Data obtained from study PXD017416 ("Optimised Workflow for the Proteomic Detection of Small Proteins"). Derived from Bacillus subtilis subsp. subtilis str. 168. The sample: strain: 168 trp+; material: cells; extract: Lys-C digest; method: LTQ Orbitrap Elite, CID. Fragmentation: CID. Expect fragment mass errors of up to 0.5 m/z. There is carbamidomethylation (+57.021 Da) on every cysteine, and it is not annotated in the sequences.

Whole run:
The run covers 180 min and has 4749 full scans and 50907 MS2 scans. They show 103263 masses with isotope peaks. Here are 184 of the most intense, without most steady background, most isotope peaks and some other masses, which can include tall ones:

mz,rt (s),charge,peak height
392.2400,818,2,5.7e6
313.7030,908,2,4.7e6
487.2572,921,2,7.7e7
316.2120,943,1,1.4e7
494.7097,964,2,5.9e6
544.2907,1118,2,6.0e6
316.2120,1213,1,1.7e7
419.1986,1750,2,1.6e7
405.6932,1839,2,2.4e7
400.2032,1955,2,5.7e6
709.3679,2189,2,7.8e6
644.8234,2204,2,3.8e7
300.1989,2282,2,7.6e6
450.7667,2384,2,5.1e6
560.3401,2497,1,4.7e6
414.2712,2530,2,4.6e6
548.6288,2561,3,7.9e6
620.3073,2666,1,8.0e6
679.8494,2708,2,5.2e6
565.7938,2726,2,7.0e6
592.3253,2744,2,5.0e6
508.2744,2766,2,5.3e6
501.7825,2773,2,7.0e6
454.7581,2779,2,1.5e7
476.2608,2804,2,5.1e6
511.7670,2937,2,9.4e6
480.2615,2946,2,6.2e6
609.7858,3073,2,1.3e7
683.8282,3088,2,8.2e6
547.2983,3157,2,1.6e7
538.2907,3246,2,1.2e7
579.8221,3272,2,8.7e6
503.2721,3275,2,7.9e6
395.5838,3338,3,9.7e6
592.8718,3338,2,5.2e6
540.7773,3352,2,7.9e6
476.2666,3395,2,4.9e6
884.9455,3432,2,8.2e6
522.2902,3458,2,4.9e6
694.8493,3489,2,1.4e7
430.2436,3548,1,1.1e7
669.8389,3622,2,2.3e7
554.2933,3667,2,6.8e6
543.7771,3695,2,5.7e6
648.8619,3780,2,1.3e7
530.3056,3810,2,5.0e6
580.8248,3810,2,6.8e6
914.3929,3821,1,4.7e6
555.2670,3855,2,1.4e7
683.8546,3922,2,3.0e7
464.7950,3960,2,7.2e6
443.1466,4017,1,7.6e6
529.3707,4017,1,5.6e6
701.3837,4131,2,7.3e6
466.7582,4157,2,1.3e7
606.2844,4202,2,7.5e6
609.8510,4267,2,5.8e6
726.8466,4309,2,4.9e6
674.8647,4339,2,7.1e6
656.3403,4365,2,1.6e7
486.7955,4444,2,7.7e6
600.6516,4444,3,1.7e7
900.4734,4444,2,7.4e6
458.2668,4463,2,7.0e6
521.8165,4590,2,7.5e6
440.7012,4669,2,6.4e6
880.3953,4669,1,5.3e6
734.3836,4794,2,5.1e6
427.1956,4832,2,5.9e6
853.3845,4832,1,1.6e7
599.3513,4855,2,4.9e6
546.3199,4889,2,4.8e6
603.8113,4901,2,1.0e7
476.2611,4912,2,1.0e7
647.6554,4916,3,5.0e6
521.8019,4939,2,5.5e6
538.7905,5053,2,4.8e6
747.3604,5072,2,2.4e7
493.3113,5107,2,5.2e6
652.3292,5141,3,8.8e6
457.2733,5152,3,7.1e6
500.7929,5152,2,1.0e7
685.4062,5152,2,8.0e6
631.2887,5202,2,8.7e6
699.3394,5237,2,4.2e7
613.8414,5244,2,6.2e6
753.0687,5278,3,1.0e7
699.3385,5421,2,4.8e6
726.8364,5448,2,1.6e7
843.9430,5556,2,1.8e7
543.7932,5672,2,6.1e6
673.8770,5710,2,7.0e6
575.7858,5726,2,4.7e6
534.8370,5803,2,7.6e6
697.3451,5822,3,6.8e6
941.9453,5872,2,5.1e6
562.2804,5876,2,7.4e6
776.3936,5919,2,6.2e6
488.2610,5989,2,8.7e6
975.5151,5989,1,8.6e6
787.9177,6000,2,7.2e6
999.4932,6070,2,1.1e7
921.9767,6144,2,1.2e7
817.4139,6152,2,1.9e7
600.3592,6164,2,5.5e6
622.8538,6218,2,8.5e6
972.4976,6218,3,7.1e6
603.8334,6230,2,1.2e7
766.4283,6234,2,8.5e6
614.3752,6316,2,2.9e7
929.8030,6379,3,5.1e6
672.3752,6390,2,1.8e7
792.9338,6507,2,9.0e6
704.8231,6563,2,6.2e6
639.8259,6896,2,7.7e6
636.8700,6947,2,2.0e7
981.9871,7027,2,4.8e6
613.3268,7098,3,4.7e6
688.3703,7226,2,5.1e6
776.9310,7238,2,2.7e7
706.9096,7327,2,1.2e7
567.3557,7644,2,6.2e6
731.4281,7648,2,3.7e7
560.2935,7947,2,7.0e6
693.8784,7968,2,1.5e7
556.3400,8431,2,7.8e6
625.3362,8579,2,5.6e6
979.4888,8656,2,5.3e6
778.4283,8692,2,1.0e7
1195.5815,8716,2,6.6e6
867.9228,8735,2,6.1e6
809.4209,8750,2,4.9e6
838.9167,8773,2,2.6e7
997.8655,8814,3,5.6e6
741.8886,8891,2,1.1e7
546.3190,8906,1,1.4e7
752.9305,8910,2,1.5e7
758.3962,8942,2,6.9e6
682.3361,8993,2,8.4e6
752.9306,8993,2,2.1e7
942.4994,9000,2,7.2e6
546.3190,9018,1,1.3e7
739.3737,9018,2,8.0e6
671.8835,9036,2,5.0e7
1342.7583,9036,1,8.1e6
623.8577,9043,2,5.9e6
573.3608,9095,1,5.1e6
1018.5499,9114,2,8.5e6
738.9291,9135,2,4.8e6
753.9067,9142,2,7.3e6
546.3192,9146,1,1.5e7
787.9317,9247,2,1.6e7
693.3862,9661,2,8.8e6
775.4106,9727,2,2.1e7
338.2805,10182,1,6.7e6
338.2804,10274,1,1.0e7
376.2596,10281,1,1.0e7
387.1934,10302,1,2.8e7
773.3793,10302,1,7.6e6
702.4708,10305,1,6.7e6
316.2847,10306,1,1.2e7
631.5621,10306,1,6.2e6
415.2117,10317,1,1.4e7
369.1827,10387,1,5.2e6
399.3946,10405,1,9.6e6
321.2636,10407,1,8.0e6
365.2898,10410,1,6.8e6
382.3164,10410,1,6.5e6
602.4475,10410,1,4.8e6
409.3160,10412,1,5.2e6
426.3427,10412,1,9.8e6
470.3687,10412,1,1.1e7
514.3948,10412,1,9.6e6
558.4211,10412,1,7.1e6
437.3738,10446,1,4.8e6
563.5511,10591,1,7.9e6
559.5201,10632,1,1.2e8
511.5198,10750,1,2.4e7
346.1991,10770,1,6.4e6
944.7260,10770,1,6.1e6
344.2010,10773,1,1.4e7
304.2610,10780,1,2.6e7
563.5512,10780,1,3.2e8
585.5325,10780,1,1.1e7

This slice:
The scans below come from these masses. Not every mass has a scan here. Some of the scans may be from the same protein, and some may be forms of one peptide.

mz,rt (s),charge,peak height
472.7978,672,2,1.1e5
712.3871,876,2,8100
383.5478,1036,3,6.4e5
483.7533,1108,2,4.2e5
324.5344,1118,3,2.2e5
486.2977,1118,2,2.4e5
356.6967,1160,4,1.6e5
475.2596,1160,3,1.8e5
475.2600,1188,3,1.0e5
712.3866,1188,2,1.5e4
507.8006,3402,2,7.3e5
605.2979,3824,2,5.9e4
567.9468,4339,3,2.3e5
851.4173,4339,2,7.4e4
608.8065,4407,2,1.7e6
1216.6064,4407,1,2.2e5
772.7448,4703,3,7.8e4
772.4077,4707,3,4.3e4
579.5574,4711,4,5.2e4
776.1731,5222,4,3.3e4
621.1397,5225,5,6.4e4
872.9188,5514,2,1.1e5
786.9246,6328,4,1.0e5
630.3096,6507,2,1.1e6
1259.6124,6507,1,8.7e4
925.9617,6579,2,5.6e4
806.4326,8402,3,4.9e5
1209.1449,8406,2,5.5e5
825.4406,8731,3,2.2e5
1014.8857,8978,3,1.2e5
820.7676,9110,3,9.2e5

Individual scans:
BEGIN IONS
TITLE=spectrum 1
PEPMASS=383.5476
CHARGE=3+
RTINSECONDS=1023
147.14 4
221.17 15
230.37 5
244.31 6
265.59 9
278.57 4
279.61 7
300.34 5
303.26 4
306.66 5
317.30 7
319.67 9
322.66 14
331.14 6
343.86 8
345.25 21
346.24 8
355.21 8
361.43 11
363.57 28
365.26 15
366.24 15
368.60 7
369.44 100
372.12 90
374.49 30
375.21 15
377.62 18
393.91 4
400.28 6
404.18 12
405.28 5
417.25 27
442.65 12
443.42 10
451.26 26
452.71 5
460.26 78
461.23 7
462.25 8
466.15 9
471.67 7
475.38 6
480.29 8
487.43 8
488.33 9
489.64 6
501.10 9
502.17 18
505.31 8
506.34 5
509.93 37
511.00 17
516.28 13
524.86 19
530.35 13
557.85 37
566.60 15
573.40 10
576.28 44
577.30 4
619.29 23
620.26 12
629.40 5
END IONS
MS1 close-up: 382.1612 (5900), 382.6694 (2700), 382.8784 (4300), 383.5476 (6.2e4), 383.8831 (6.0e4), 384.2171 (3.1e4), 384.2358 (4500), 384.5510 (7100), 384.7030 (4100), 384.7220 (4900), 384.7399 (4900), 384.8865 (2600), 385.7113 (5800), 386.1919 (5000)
Interpretation: (+43.01)-RGFTNINRK
Confidence in the match: more likely than not
Peaks accounted for:
- y3, 417.25
- b5, 619.29
- y5²⁺, 322.66
- y4, 530.35
- b3, 404.18
- b5 isotope, 620.26
- y4²⁺, 265.59
- b4, 505.31
- y8²⁺, 475.38
- b3 isotope, 405.28
- y2, 303.26
- y1, 147.14

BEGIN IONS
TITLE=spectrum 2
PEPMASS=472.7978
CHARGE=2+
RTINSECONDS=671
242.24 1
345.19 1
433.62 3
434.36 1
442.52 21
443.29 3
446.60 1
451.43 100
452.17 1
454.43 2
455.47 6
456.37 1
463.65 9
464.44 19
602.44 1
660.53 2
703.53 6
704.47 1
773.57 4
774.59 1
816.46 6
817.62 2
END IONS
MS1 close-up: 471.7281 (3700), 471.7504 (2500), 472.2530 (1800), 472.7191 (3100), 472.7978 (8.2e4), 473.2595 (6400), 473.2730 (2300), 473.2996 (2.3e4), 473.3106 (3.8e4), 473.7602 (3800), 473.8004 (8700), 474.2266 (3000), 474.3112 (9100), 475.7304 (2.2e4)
Interpretation: KLTVK(+43.01)ANK
Confidence in the match: about even
Could also be: KLTVKANK(+43.01) (less likely)
Peaks accounted for (top candidate):
- b4, 442.52
- prec-H2O²⁺, 463.65
- y6, 703.53
- y7, 816.46
- y7 isotope, 817.62
- y6 isotope, 704.47

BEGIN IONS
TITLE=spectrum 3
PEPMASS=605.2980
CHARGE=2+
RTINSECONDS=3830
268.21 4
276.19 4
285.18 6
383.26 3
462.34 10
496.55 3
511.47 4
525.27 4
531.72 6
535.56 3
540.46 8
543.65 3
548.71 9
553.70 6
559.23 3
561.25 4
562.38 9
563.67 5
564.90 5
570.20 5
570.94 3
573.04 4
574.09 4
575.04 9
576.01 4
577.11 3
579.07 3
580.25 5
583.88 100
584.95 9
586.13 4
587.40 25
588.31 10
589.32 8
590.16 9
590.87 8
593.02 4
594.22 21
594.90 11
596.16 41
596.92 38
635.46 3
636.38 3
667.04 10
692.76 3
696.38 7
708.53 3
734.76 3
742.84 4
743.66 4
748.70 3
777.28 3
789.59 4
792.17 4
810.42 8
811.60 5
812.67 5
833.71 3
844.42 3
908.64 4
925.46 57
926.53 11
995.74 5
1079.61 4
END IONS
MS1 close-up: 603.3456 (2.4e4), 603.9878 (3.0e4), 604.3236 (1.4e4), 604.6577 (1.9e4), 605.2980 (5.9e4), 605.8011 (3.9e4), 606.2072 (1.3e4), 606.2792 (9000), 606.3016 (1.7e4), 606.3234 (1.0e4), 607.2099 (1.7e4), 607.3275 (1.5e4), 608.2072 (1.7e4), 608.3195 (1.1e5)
Interpretation: LK(+43.01)DNSFWEK
Confidence in the match: more likely than not
Could also be: (+43.01)-LKDNSFWEK (less likely)
Peaks accounted for (top candidate):
- y7, 925.46
- prec-H2O²⁺, 596.16
- y7 isotope, 926.53
- y3, 462.34
- y8²⁺, 548.71
- y6, 810.42
- y5, 696.38
- b2, 285.18
- y6 isotope, 811.60
- y8-NH3, 1079.61
- y2, 276.19
- b2-NH3, 268.21
- b3-NH3, 383.26

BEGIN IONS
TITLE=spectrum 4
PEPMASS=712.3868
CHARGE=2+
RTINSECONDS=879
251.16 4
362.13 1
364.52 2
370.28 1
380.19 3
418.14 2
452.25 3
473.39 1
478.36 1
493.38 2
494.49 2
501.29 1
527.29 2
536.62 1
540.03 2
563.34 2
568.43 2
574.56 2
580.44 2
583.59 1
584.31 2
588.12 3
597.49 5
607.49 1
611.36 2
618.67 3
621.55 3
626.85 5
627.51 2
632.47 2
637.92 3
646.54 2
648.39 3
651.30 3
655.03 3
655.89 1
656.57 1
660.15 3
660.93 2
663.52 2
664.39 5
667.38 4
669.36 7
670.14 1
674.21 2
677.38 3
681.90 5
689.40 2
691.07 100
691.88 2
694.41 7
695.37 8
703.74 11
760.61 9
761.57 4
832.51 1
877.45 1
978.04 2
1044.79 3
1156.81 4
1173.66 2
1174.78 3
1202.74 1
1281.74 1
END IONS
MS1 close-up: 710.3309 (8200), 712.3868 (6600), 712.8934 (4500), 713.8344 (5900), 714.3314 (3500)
Interpretation: LHELK(+43.01)PSEGSRK
Confidence in the match: about even
Peaks accounted for:
- prec-H2O²⁺, 703.74
- y7, 760.61
- b5, 664.39
- b2, 251.16
- y10-NH3, 1156.81
- y9, 1044.79
- b3, 380.19

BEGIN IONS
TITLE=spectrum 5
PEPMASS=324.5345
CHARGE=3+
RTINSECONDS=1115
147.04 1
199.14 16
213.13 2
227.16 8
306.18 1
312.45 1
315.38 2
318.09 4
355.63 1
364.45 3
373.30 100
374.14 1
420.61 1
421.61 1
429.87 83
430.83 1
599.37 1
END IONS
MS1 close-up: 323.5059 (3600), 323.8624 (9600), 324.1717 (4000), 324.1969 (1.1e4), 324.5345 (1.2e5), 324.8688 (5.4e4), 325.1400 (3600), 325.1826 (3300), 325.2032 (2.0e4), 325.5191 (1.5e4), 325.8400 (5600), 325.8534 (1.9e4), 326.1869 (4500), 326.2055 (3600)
Interpretation: ILGNGKLEK
Confidence in the match: highly likely
Peaks accounted for:
- y7²⁺, 373.30
- y8²⁺, 429.87
- a2, 199.14
- b2, 227.16
- y7-H2O²⁺, 364.45

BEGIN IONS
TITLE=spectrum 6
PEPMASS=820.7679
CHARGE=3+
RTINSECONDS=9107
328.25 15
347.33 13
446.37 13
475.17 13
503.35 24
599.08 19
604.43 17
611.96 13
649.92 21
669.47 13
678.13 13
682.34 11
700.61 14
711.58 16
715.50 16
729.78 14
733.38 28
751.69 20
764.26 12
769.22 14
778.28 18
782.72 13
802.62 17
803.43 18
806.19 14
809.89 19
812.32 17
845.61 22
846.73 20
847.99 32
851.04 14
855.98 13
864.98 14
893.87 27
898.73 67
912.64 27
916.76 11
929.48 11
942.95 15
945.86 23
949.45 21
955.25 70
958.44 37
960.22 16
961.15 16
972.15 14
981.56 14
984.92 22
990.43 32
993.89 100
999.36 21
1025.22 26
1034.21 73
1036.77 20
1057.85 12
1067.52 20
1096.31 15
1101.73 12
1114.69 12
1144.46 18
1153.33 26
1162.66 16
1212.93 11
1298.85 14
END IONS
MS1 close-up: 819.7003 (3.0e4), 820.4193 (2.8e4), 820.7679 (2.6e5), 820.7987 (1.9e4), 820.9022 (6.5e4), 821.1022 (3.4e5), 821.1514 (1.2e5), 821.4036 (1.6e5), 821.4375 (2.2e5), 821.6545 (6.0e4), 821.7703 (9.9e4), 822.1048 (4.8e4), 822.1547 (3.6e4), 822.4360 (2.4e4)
Interpretation: (+43.01)-LNGFAEGTEVTPELLLETGVISK
Confidence in the match: more likely than not
Peaks accounted for:
- y19²⁺, 993.89
- y18²⁺, 958.44
- y7, 733.38
- y17²⁺, 893.87
- y5, 503.35
- y12²⁺, 649.92
- b14²⁺, 751.69
- y20²⁺, 1067.52
- y6, 604.43
- b11, 1162.66
- b3, 328.25
- y12, 1298.85
- y13²⁺, 700.61
- y4, 446.37
- b4, 475.17
- y3, 347.33
- b20²⁺, 1057.85

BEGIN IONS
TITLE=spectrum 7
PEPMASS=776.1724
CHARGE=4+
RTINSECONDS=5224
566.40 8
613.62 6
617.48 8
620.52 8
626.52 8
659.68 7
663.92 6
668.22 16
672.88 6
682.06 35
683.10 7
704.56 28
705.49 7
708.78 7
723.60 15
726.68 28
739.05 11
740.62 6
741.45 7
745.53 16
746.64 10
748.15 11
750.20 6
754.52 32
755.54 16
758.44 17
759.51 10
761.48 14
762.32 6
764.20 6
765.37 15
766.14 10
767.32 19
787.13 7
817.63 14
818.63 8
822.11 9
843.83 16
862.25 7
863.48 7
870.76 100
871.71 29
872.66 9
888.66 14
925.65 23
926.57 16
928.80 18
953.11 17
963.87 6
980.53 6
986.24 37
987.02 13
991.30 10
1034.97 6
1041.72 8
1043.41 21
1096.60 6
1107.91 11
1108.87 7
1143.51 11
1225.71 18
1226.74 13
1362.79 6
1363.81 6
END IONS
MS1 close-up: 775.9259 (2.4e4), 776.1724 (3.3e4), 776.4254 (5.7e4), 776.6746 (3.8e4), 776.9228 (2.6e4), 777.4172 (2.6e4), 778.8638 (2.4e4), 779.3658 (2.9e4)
Interpretation: LTLRVVQDGNEHPIIGLDNEALSTRNVK
Confidence in the match: almost certain
Peaks accounted for:
- y16²⁺, 870.76
- b18²⁺, 986.24
- b12²⁺, 682.06
- y6, 704.56
- y20³⁺, 726.68
- b8, 925.65
- b19²⁺, 1043.41
- b17²⁺, 928.80
- b11, 1225.71
- b26³⁺, 953.11
- b15²⁺, 843.83
- b8 isotope, 926.57
- y7, 817.63
- y8, 888.66
- b11 isotope, 1226.74
- b20²⁺, 1107.91
- b20³⁺, 739.05
- b21²⁺, 1143.51
- y15²⁺, 822.11
- y17³⁺, 626.52
- y7 isotope, 818.63
- y5, 617.48
- y6 isotope, 705.49
- b14²⁺, 787.13
- b12, 1362.79
- b10, 1096.60

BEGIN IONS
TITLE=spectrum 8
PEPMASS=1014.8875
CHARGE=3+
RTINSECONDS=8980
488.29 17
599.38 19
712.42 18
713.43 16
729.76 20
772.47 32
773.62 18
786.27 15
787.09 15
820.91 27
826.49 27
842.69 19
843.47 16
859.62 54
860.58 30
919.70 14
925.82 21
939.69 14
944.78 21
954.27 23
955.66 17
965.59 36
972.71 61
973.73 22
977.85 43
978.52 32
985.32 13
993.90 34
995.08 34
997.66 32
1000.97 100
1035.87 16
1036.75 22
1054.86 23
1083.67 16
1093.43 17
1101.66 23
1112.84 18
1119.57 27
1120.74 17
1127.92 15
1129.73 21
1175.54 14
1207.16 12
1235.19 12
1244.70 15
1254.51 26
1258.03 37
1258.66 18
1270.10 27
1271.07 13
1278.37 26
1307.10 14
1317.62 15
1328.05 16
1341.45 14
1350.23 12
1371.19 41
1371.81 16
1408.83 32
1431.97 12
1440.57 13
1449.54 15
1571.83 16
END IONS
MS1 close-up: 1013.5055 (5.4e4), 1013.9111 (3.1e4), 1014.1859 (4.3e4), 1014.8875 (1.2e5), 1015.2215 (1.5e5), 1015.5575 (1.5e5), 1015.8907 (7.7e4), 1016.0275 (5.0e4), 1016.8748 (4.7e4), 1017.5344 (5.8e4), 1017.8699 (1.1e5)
Interpretation: LNGFAEGTEVTPELLLETGVISK(+43.01)LNAGVK
Confidence in the match: about even
Peaks accounted for:
- y9, 972.71
- y8, 859.62
- b26²⁺, 1371.19
- y7, 772.47
- y8 isotope, 860.58
- b11, 1119.57
- b24²⁺, 1278.37
- b11-H2O, 1101.66
- y9 isotope, 973.73
- y7 isotope, 773.62
- y5, 488.29
- y9-NH3, 955.66
- b11 isotope, 1120.74
- b15, 1571.83
- b21-H2O²⁺, 1083.67

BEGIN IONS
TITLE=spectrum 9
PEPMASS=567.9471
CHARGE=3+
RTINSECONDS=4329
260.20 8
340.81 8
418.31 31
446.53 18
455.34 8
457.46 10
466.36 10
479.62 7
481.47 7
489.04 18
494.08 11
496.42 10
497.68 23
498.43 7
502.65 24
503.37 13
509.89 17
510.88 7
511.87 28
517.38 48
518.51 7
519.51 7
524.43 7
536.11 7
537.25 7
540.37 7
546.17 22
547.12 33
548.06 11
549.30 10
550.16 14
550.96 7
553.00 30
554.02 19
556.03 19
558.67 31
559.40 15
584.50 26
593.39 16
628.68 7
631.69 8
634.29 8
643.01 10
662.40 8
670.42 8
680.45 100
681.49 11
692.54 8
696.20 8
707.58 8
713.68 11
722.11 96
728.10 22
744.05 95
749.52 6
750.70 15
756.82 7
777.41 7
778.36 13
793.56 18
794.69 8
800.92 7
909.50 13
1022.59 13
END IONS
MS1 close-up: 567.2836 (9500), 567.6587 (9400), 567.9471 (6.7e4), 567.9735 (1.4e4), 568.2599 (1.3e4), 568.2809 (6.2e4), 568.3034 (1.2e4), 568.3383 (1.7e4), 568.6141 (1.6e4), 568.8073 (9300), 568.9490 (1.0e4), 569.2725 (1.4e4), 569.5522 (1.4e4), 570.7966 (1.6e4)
Interpretation: TNFRDDCLYVGITK
Confidence in the match: almost certain
Peaks accounted for:
- y6, 680.45
- y12²⁺, 744.05
- y5, 517.38
- y4, 418.31
- b8²⁺, 511.87
- b12²⁺, 728.10
- y7, 793.56
- b9²⁺, 593.39
- b8, 1022.59
- b13²⁺, 778.36
- b7, 909.50
- y6 isotope, 681.49
- b10²⁺, 643.01
- y12³⁺, 496.42
- b4²⁺, 260.20
- b5, 634.29
- y6²⁺, 340.81
- y11²⁺, 670.42
- y7 isotope, 794.69
- b7²⁺, 455.34
- y5 isotope, 518.51
- y13²⁺, 800.92

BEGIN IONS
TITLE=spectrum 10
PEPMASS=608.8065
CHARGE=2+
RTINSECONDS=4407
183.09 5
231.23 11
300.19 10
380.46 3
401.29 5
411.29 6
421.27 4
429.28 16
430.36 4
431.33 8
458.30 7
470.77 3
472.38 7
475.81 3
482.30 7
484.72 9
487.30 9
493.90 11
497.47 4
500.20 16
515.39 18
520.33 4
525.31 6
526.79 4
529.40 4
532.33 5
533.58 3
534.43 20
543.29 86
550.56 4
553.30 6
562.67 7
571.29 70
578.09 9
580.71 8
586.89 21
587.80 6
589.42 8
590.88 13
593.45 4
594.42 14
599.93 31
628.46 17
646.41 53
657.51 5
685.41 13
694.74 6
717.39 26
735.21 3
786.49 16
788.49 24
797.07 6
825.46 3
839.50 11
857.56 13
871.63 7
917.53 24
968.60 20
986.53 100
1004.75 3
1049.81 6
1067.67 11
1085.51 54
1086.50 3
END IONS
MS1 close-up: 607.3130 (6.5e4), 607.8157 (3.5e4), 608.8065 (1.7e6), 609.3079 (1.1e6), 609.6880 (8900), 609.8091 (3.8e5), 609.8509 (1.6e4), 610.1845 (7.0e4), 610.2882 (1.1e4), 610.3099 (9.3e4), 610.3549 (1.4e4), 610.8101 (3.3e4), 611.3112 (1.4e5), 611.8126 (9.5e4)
Interpretation: EAVEAAGGTAEVI
Confidence in the match: almost certain
Peaks accounted for:
- b11, 986.53
- b6, 571.29
- b12, 1085.51
- y7, 646.41
- prec-H2O²⁺, 599.93
- y8, 717.39
- y10, 917.53
- y9, 788.49
- b11-H2O, 968.60
- b7, 628.46
- b5, 500.20
- b4, 429.28
- b9, 786.49
- b10, 857.56
- b8, 685.41
- b10-H2O, 839.50
- y2, 231.23
- b3, 300.19
- y6, 589.42
- y4, 431.33
- b5-H2O, 482.30
- a5, 472.38
- b4-H2O, 411.29
- b6-H2O, 553.30
- a4, 401.29
- b2-H2O, 183.09
- y5, 532.33
- b4 isotope, 430.36
- b12 isotope, 1086.50

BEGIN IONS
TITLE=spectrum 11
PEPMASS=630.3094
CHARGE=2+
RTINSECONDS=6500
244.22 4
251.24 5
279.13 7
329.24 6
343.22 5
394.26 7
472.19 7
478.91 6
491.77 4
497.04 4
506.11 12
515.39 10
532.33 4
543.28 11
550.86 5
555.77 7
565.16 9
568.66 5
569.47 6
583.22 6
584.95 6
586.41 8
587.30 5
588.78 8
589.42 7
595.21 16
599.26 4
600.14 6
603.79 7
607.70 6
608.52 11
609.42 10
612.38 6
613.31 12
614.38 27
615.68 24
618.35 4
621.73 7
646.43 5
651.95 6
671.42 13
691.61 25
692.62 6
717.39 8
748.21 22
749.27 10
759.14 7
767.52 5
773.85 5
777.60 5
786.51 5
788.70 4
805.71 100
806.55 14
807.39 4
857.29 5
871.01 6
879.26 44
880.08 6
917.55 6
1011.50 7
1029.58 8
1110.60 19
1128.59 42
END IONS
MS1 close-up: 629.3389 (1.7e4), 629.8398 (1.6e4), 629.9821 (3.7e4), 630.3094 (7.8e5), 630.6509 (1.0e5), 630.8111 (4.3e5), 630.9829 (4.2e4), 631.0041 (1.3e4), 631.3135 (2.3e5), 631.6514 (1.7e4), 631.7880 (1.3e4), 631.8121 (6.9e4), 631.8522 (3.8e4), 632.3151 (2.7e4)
Compared with scan 10, this peptide measures about 43.01 Da heavier. Recurring here: that scan's y5, y6, y7, y8 and y10. Moved by the same mass: scan 10's b3 to 343.22, b4 to 472.19, b5 to 543.28, b6 to 614.38, b7 to 671.42.
Interpretation: (+43.01)-EAVEAAGGTAEVI
Confidence in the match: highly likely
Peaks accounted for:
- b12, 1128.59
- b6, 614.38
- b12-H2O, 1110.60
- b7, 671.42
- b5, 543.28
- a5 or y5-NH3, 515.39
- a6, 586.41
- y8, 717.39
- b11, 1029.58
- b4, 472.19
- y6, 589.42
- b11-H2O, 1011.50
- y10, 917.55
- b3, 343.22
- y7, 646.43
- y5, 532.33
- b2, 244.22

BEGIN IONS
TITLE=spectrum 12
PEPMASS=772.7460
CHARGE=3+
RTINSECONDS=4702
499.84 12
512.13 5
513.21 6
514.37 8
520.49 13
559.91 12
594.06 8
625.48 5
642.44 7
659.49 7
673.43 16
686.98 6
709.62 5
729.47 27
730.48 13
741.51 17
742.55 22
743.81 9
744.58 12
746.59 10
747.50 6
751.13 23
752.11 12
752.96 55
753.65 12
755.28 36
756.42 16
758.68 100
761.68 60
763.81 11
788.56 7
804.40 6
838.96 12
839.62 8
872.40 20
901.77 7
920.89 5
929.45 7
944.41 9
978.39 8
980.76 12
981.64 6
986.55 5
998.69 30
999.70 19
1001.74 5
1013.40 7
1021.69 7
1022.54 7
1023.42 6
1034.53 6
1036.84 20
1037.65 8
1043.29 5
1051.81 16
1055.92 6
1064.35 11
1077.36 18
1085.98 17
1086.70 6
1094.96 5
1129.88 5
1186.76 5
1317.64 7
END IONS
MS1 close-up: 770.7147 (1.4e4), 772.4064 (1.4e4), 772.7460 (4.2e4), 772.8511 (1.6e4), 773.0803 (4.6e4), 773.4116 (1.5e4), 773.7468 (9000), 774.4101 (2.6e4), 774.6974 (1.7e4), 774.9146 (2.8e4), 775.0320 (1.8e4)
Interpretation: SGGGVRPGFEGGQMPLFQRLPK isolated at M+1
Confidence in the match: almost certain
Peaks accounted for:
- b16-H2O²⁺, 755.28
- y8, 998.69
- y13²⁺, 751.13
- b20²⁺, 1036.84
- y8 isotope, 999.70
- y20²⁺, 1085.98
- y8²⁺, 499.84
- b10, 944.41
- b13²⁺, 594.06
- b6, 514.37
- b14²⁺, 659.49
- y6, 788.56
- b14, 1317.64
- y4, 513.21
- b13, 1186.76

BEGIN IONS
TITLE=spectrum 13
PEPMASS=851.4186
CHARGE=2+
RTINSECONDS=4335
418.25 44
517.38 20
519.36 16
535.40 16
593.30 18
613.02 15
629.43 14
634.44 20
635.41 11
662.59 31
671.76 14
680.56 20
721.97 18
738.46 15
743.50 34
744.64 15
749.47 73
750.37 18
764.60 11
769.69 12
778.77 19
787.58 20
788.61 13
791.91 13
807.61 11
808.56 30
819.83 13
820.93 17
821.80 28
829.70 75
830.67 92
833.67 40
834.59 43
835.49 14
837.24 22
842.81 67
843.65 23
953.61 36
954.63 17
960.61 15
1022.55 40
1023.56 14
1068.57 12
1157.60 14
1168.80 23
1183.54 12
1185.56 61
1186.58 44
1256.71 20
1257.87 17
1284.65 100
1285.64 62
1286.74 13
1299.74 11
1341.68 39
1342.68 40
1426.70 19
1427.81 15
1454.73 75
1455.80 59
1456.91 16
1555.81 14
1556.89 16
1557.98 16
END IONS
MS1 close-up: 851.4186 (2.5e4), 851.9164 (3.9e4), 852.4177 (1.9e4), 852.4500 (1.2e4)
Same neutral mass as scan 9, at another charge and at about the same time. Shared peaks include scan 9's b5, b8, b9²⁺, y4, y5 and y6.
Interpretation: TNFRDDCLYVGITK
Confidence in the match: almost certain
Peaks accounted for:
- b10, 1284.65
- b12, 1454.73
- b6, 749.47
- prec-H2O²⁺, 842.81
- b10 isotope, 1285.64
- b9, 1185.56
- b12 isotope, 1455.80
- b9 isotope, 1186.58
- y4, 418.25
- b8, 1022.55
- b11 isotope, 1342.68
- b11, 1341.68
- y8, 953.61
- y5, 517.38
- y6, 680.56
- b5, 634.44
- b9²⁺, 593.30
- b6 isotope, 750.37
- y8 isotope, 954.63
- b13 isotope, 1556.89
- b4, 519.36
- b8 isotope, 1023.56
- b13, 1555.81
- a9, 1157.60
- y10, 1183.54
- y9, 1068.57
- b5 isotope, 635.41

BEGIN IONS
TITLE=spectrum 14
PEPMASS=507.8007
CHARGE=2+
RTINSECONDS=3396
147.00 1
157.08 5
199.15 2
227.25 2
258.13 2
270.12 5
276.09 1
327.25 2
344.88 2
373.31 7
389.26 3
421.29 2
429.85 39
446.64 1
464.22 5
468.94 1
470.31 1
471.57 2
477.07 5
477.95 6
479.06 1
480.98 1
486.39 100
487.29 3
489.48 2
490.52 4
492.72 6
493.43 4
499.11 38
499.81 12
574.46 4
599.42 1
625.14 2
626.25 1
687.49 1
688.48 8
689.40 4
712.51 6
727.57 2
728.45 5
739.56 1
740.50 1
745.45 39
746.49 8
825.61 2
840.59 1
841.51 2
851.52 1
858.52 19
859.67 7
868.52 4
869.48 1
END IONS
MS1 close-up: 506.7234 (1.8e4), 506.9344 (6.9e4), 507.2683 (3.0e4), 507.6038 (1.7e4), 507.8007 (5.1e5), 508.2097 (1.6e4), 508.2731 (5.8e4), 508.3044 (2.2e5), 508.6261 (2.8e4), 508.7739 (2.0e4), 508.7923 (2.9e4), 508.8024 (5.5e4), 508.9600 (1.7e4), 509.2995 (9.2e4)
Relative to scan 5, this peptide measures about 43.01 Da heavier. Recurring here: that scan's y7²⁺ and y8²⁺. Moved by the same mass: scan 5's b2 to 270.12.
Interpretation: (+43.01)-ILGNGKLEK
Confidence in the match: more likely than not
Peaks accounted for:
- y8²⁺, 429.85
- y7, 745.45
- prec-H2O²⁺, 499.11
- y8, 858.52
- y7 isotope, 746.49
- y6, 688.48
- y8 isotope, 859.67
- y7²⁺, 373.31
- b1, 157.08
- b2, 270.12
- y7-NH3, 728.45
- b8, 868.52
- y5, 574.46
- y6 isotope, 689.40
- y3, 389.26
- b8 isotope, 869.48

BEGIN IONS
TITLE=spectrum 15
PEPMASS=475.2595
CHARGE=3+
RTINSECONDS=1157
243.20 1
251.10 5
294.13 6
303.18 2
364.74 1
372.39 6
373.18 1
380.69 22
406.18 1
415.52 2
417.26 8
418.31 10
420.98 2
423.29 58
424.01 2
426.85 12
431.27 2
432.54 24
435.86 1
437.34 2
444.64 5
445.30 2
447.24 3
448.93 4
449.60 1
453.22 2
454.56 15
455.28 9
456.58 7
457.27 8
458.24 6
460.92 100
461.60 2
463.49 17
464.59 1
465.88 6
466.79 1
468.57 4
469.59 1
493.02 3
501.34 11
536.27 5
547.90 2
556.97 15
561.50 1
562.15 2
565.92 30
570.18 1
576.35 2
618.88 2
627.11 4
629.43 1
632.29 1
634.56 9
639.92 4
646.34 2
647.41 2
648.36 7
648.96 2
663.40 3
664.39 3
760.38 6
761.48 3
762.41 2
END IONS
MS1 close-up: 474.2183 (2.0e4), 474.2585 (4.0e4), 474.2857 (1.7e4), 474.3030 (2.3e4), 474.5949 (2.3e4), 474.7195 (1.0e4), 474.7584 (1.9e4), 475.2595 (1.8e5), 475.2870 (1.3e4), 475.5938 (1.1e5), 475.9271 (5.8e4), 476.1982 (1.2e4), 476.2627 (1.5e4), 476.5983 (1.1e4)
Interpretation: (+43.01)-LHELKPSEGSRK
Confidence in the match: highly likely
Peaks accounted for:
- b3 or y11³⁺, 423.29
- y10²⁺, 565.92
- y7²⁺, 380.69
- y10-H2O²⁺, 556.97
- b11³⁺, 426.85
- y9²⁺, 501.34
- y11²⁺, 634.56
- b2, 294.13
- y7, 760.38
- b4, 536.27
- y4, 447.24
- y6, 663.40
- b5-NH3, 647.41

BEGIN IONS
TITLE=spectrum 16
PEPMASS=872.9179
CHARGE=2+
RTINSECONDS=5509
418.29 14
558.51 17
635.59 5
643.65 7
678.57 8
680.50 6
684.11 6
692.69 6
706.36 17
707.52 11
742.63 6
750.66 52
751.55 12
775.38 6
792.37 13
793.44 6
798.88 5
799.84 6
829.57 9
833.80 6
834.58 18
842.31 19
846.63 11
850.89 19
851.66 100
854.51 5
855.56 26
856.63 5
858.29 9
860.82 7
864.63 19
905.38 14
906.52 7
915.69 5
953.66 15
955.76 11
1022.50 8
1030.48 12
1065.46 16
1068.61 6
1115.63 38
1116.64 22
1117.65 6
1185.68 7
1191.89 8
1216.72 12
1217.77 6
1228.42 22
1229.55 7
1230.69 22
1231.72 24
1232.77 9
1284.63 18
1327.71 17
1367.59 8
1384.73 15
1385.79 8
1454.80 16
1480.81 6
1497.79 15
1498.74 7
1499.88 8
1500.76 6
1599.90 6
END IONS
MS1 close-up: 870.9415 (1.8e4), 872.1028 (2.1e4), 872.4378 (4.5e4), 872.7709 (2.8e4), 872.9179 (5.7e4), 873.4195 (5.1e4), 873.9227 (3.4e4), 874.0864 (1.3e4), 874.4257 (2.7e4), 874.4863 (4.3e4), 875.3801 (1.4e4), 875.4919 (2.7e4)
Against scan 13, this peptide measures about 43.00 Da heavier. Shared peaks include that scan's y4, y6, y8 and y9. Shifted by that mass: that scan's b6 to 792.37, b8 to 1065.46, b9 to 1228.42, b10 to 1327.71, b11 to 1384.73.
Interpretation: (+43.01)-TNFRDDCLYVGITK
Confidence in the match: more likely than not
Peaks accounted for:
- b9, 1228.42
- b10, 1327.71
- b8, 1065.46
- b12, 1497.79
- y8, 953.66
- b11, 1384.73
- y4, 418.29
- b6, 792.37
- b11-NH3, 1367.59
- b11 isotope, 1385.79
- b9 isotope, 1229.55
- b12 isotope, 1498.74
- y6, 680.50
- b6-NH3, 775.38
- y9, 1068.61
- b12-NH3, 1480.81

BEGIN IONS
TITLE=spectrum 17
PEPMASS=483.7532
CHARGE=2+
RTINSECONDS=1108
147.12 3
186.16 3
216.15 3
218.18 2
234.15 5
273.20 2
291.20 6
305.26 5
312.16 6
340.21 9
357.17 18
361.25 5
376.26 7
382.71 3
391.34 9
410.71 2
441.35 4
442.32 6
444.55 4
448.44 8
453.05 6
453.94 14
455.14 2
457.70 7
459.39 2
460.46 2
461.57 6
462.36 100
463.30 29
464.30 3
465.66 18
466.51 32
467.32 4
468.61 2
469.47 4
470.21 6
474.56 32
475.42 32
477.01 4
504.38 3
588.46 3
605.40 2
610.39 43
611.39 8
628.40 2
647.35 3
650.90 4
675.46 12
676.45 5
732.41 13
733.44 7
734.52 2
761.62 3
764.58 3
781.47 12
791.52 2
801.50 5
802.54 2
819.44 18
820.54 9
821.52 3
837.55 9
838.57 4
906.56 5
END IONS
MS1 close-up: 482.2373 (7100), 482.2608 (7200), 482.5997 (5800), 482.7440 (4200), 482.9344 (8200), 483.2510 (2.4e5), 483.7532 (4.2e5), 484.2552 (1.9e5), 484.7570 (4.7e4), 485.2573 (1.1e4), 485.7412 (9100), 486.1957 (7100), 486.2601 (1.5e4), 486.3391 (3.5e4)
Interpretation: ANK(+43.01)FSASAK
Confidence in the match: highly likely
Peaks accounted for:
- y6, 610.39
- prec-H2O²⁺, 474.56
- y5, 463.30
- b3, 357.17
- b7-NH3, 732.41
- y7, 781.47
- b3-NH3, 340.21
- y7²⁺, 391.34
- y6 isotope, 611.39
- b7-NH3 isotope, 733.44
- y4, 376.26
- y3, 305.26
- y5 isotope, 464.30
- b4, 504.38
- y1, 147.12
- b2, 186.16
- y2, 218.18

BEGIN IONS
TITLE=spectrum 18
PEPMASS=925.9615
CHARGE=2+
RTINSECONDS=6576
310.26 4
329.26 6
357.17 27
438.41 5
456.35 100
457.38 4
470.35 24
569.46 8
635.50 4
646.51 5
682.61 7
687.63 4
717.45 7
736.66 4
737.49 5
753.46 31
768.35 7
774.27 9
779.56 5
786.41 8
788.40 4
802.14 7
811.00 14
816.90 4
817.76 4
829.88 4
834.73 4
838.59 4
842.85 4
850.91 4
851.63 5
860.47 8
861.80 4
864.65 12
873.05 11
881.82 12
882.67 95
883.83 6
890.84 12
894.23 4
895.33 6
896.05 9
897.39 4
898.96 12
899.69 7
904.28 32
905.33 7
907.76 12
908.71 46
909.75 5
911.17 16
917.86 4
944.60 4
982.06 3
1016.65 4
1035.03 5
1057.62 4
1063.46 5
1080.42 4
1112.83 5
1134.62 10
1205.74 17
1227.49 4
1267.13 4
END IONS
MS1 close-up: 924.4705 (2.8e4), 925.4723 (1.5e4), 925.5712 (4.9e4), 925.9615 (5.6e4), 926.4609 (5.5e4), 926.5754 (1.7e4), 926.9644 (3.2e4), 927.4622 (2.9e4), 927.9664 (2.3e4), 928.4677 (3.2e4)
Interpretation: (+43.01)-FSASAKEAVEAAGGTAEVI
Confidence in the match: less likely
Peaks accounted for:
- b12, 1205.74
- b17²⁺, 811.00
- b11, 1134.62
- b18²⁺, 860.47
- y8, 717.45
- b10, 1063.46
- y7, 646.51
- y11, 1016.65
- y9, 788.40
- b6, 635.50

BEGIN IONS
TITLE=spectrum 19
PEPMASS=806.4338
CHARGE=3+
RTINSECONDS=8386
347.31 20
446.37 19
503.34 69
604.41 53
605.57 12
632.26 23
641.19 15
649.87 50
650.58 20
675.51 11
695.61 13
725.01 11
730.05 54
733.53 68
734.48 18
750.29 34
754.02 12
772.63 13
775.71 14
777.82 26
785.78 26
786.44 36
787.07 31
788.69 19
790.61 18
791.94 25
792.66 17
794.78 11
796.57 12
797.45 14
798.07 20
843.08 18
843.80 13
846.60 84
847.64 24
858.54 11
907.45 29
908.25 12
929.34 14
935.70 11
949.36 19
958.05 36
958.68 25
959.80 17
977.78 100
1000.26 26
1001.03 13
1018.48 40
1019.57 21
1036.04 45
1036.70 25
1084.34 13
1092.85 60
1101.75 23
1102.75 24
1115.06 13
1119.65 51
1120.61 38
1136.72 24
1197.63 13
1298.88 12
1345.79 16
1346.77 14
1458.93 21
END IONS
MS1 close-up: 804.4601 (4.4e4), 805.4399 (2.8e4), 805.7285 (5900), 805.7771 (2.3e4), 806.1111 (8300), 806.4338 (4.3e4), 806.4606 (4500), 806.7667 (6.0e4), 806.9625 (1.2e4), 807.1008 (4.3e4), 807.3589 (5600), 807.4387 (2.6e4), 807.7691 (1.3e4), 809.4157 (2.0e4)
Interpretation: LNGFAEGTEVTPELLLETGVISK
Confidence in the match: almost certain
Peaks accounted for:
- b19-H2O²⁺, 977.78
- y8, 846.60
- y5 or b5, 503.34
- y7, 733.53
- b21²⁺, 1092.85
- b14²⁺, 730.05
- y6, 604.41
- b11, 1119.65
- y12²⁺, 649.87
- b20²⁺, 1036.04
- b10, 1018.48
- b11 isotope, 1120.61
- y18²⁺ or b18²⁺, 958.05
- b15²⁺, 786.44
- y14²⁺, 750.29
- b17²⁺, 907.45
- y8 isotope, 847.64
- b6, 632.26
- b10 isotope, 1019.57
- y3, 347.31
- y4, 446.37
- b16²⁺, 843.08
- y7 isotope, 734.48
- b13, 1345.79
- b13 isotope, 1346.77
- y12, 1298.88
- y6 isotope, 605.57

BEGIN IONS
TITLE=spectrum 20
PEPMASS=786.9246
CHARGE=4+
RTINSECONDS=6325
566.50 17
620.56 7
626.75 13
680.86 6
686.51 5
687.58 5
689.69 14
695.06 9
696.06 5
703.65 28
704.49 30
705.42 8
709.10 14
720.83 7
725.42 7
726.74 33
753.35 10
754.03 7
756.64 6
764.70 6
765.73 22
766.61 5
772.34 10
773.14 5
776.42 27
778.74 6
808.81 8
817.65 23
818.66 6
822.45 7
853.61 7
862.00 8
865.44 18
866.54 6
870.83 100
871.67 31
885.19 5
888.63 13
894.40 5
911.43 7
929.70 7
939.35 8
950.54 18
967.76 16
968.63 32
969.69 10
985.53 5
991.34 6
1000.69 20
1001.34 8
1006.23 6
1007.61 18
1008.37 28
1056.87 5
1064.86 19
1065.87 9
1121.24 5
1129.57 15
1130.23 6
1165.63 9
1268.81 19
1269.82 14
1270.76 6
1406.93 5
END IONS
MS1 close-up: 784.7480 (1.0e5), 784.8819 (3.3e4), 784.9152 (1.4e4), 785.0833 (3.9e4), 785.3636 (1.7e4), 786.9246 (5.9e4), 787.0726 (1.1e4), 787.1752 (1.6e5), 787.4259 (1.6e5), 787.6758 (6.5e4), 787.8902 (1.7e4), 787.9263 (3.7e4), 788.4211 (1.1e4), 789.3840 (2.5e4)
Against scan 7, the neutral mass is about 43.01 Da heavier. The peaks in common include scan 7's y6, y7, y8, y16²⁺, y17³⁺ and y20³⁺. Shifted by that mass, divided by the ion's charge: scan 7's b8 to 968.63, b11 to 1268.81, b12²⁺ to 703.65, b15²⁺ to 865.44, b19²⁺ to 1064.86.
Interpretation: (+43.01)-LTLRVVQDGNEHPIIGLDNEALSTRNVK
Confidence in the match: more likely than not
Peaks accounted for:
- y16²⁺, 870.83
- y20³⁺, 726.74
- b8, 968.63
- y6, 704.49
- b12²⁺, 703.65
- y7, 817.65
- y14²⁺, 765.73
- y9-NH3 or b27³⁺, 1000.69
- b19²⁺, 1064.86
- b11, 1268.81
- b18²⁺ or b9-H2O, 1007.61
- b15²⁺, 865.44
- y10²⁺, 566.50
- b20²⁺, 1129.57
- y13²⁺, 709.10
- b11 isotope, 1269.82
- y8, 888.63
- y17³⁺, 626.75
- b8 isotope, 969.69
- b20³⁺, 753.35
- y17²⁺, 939.35
- y6 isotope, 705.42
- b7, 853.61
- y7 isotope, 818.66
- y6-NH3, 687.58
- y6-H2O, 686.51

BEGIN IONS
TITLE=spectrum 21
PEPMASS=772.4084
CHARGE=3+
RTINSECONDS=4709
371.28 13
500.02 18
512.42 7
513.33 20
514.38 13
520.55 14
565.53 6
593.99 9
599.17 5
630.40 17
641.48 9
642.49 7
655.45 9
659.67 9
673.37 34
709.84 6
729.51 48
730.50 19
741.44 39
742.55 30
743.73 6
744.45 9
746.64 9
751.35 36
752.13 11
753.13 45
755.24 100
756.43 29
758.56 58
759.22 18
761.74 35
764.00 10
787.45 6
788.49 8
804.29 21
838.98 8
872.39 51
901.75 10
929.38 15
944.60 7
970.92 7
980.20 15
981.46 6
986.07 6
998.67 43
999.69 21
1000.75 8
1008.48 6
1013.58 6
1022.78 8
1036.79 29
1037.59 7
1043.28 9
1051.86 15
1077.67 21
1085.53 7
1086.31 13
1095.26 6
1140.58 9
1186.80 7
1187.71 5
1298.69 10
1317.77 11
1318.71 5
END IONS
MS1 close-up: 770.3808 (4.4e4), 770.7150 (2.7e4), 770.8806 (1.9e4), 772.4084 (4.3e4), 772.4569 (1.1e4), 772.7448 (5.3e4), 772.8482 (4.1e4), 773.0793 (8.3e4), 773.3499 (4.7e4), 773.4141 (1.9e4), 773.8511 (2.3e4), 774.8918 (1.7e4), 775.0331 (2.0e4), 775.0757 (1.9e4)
Interpretation: SGGGVRPGFEGGQMPLFQRLPK
Confidence in the match: almost certain
Peaks accounted for:
- y8, 998.67
- y13²⁺, 751.35
- b20²⁺, 1036.79
- y8 isotope, 999.69
- y4, 513.33
- y8²⁺, 500.02
- b19²⁺, 980.20
- y20²⁺, 1086.31
- b14, 1317.77
- y5, 641.48
- b14²⁺, 659.67
- b13²⁺, 593.99
- y6, 788.49
- b13, 1186.80
- b10, 944.60
- a9, 787.45
- y9²⁺, 565.53
- b14 isotope, 1318.71
- b13 isotope, 1187.71

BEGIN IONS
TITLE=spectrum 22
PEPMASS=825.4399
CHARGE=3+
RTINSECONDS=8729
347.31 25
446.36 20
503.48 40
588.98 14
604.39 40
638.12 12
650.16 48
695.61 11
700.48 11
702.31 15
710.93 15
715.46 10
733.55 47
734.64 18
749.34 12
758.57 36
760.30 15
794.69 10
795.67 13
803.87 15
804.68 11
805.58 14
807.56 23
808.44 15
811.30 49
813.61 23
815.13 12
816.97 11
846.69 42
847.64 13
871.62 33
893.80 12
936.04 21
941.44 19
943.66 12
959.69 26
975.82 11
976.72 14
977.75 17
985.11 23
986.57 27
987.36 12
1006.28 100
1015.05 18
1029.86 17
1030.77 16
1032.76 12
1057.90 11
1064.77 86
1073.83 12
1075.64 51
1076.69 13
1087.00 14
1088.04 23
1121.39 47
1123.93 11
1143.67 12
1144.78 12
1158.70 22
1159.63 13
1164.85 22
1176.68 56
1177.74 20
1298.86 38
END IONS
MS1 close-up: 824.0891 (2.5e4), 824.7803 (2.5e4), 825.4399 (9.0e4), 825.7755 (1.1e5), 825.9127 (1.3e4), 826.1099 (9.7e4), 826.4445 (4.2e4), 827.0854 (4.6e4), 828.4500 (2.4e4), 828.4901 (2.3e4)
Interpretation: no reliable match

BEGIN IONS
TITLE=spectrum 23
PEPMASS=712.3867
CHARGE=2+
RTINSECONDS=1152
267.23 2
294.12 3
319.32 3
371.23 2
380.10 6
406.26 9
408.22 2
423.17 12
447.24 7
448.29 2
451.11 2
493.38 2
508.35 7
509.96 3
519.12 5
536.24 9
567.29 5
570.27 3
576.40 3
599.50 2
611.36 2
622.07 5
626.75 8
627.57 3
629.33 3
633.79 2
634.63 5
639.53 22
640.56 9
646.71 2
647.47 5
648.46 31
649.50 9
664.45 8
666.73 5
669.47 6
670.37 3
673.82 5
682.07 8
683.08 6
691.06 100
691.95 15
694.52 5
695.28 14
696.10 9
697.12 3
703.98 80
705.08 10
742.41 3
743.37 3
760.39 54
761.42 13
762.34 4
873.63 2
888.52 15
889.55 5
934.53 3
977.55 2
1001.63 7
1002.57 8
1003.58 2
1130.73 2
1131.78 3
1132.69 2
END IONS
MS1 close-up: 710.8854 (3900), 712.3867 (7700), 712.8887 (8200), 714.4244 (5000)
Same neutral mass as scan 15, in a different charge state and at about the same time. The peaks in common include scan 15's b2, b4, y4 and y7.
Interpretation: (+43.01)-LHELKPSEGSRK
Confidence in the match: highly likely
Peaks accounted for:
- y7, 760.39
- b11²⁺, 639.53
- y8, 888.52
- b3, 423.17
- b4, 536.24
- b5, 664.45
- y9, 1001.63
- a4, 508.35
- y4, 447.24
- y8 isotope, 889.55
- b5-NH3, 647.47
- y7-H2O, 742.41
- b2, 294.12
- y5, 576.40
- b8, 977.55
- y10, 1130.73
- y4 isotope, 448.29

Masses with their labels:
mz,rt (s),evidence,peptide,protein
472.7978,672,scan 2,KLTVK(+43.01)ANK (site uncertain),rplO
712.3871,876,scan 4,LHELK(+43.01)PSEGSRK (only a guess),"rplO, if the peptide is right"
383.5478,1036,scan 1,(+43.01)-RGFTNINRK (uncertain),"rplO, if the peptide is right"
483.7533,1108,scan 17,ANK(+43.01)FSASAK,rplO
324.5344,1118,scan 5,ILGNGKLEK,rplO
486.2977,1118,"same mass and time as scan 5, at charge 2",ILGNGKLEK,rplO
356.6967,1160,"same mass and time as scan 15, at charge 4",(+43.01)-LHELKPSEGSRK,rplO
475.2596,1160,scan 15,(+43.01)-LHELKPSEGSRK,rplO
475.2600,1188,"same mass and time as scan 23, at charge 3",(+43.01)-LHELKPSEGSRK,rplO
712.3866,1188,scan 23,(+43.01)-LHELKPSEGSRK,rplO
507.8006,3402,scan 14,(+43.01)-ILGNGKLEK (uncertain),"rplO, if the peptide is right"
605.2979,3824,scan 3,LK(+43.01)DNSFWEK (site uncertain),nadK2
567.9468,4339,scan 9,TNFRDDCLYVGITK,nadK2
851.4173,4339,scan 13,TNFRDDCLYVGITK,nadK2
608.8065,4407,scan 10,EAVEAAGGTAEVI,rplO
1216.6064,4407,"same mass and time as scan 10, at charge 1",EAVEAAGGTAEVI,rplO
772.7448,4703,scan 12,SGGGVRPGFEGGQMPLFQRLPK isolated at M+1,rplO
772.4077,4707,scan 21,SGGGVRPGFEGGQMPLFQRLPK,rplO
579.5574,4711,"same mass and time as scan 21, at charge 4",SGGGVRPGFEGGQMPLFQRLPK,rplO
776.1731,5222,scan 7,LTLRVVQDGNEHPIIGLDNEALSTRNVK,nadK2
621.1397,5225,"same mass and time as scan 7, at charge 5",LTLRVVQDGNEHPIIGLDNEALSTRNVK,nadK2
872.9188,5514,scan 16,(+43.01)-TNFRDDCLYVGITK (uncertain),"nadK2, if the peptide is right"
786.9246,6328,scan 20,(+43.01)-LTLRVVQDGNEHPIIGLDNEALSTRNVK (uncertain),"nadK2, if the peptide is right"
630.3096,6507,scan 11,(+43.01)-EAVEAAGGTAEVI,rplO
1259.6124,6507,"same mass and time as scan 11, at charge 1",(+43.01)-EAVEAAGGTAEVI,rplO
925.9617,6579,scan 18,(+43.01)-FSASAKEAVEAAGGTAEVI (only a guess),"rplO, if the peptide is right"
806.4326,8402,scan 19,LNGFAEGTEVTPELLLETGVISK,rplO
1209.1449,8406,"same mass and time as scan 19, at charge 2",LNGFAEGTEVTPELLLETGVISK,rplO
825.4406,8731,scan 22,not assigned,-
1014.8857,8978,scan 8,LNGFAEGTEVTPELLLETGVISK(+43.01)LNAGVK (only a guess),"rplO, if the peptide is right"
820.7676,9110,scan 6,(+43.01)-LNGFAEGTEVTPELLLETGVISK (uncertain),"rplO, if the peptide is right"

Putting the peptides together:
- Scans 2, 5, 10, 11, 12, 15, 17, 19, 21 and 23: 7 peptides of Large ribosomal subunit protein uL15 (rplO, P19946). These scans cover residues 3-14, 42-63, 82-104 and 111-146 of its 146 residues. Scans 1, 4, 6, 8, 14 and 18 may belong here too.
- Scans 3, 7, 9 and 13: 3 peptides of NAD kinase 2 (nadK2, O34934). These scans cover residues 62-75, 210-237 and 253-261 of its 267 residues. Scans 16 and 20 may belong here too.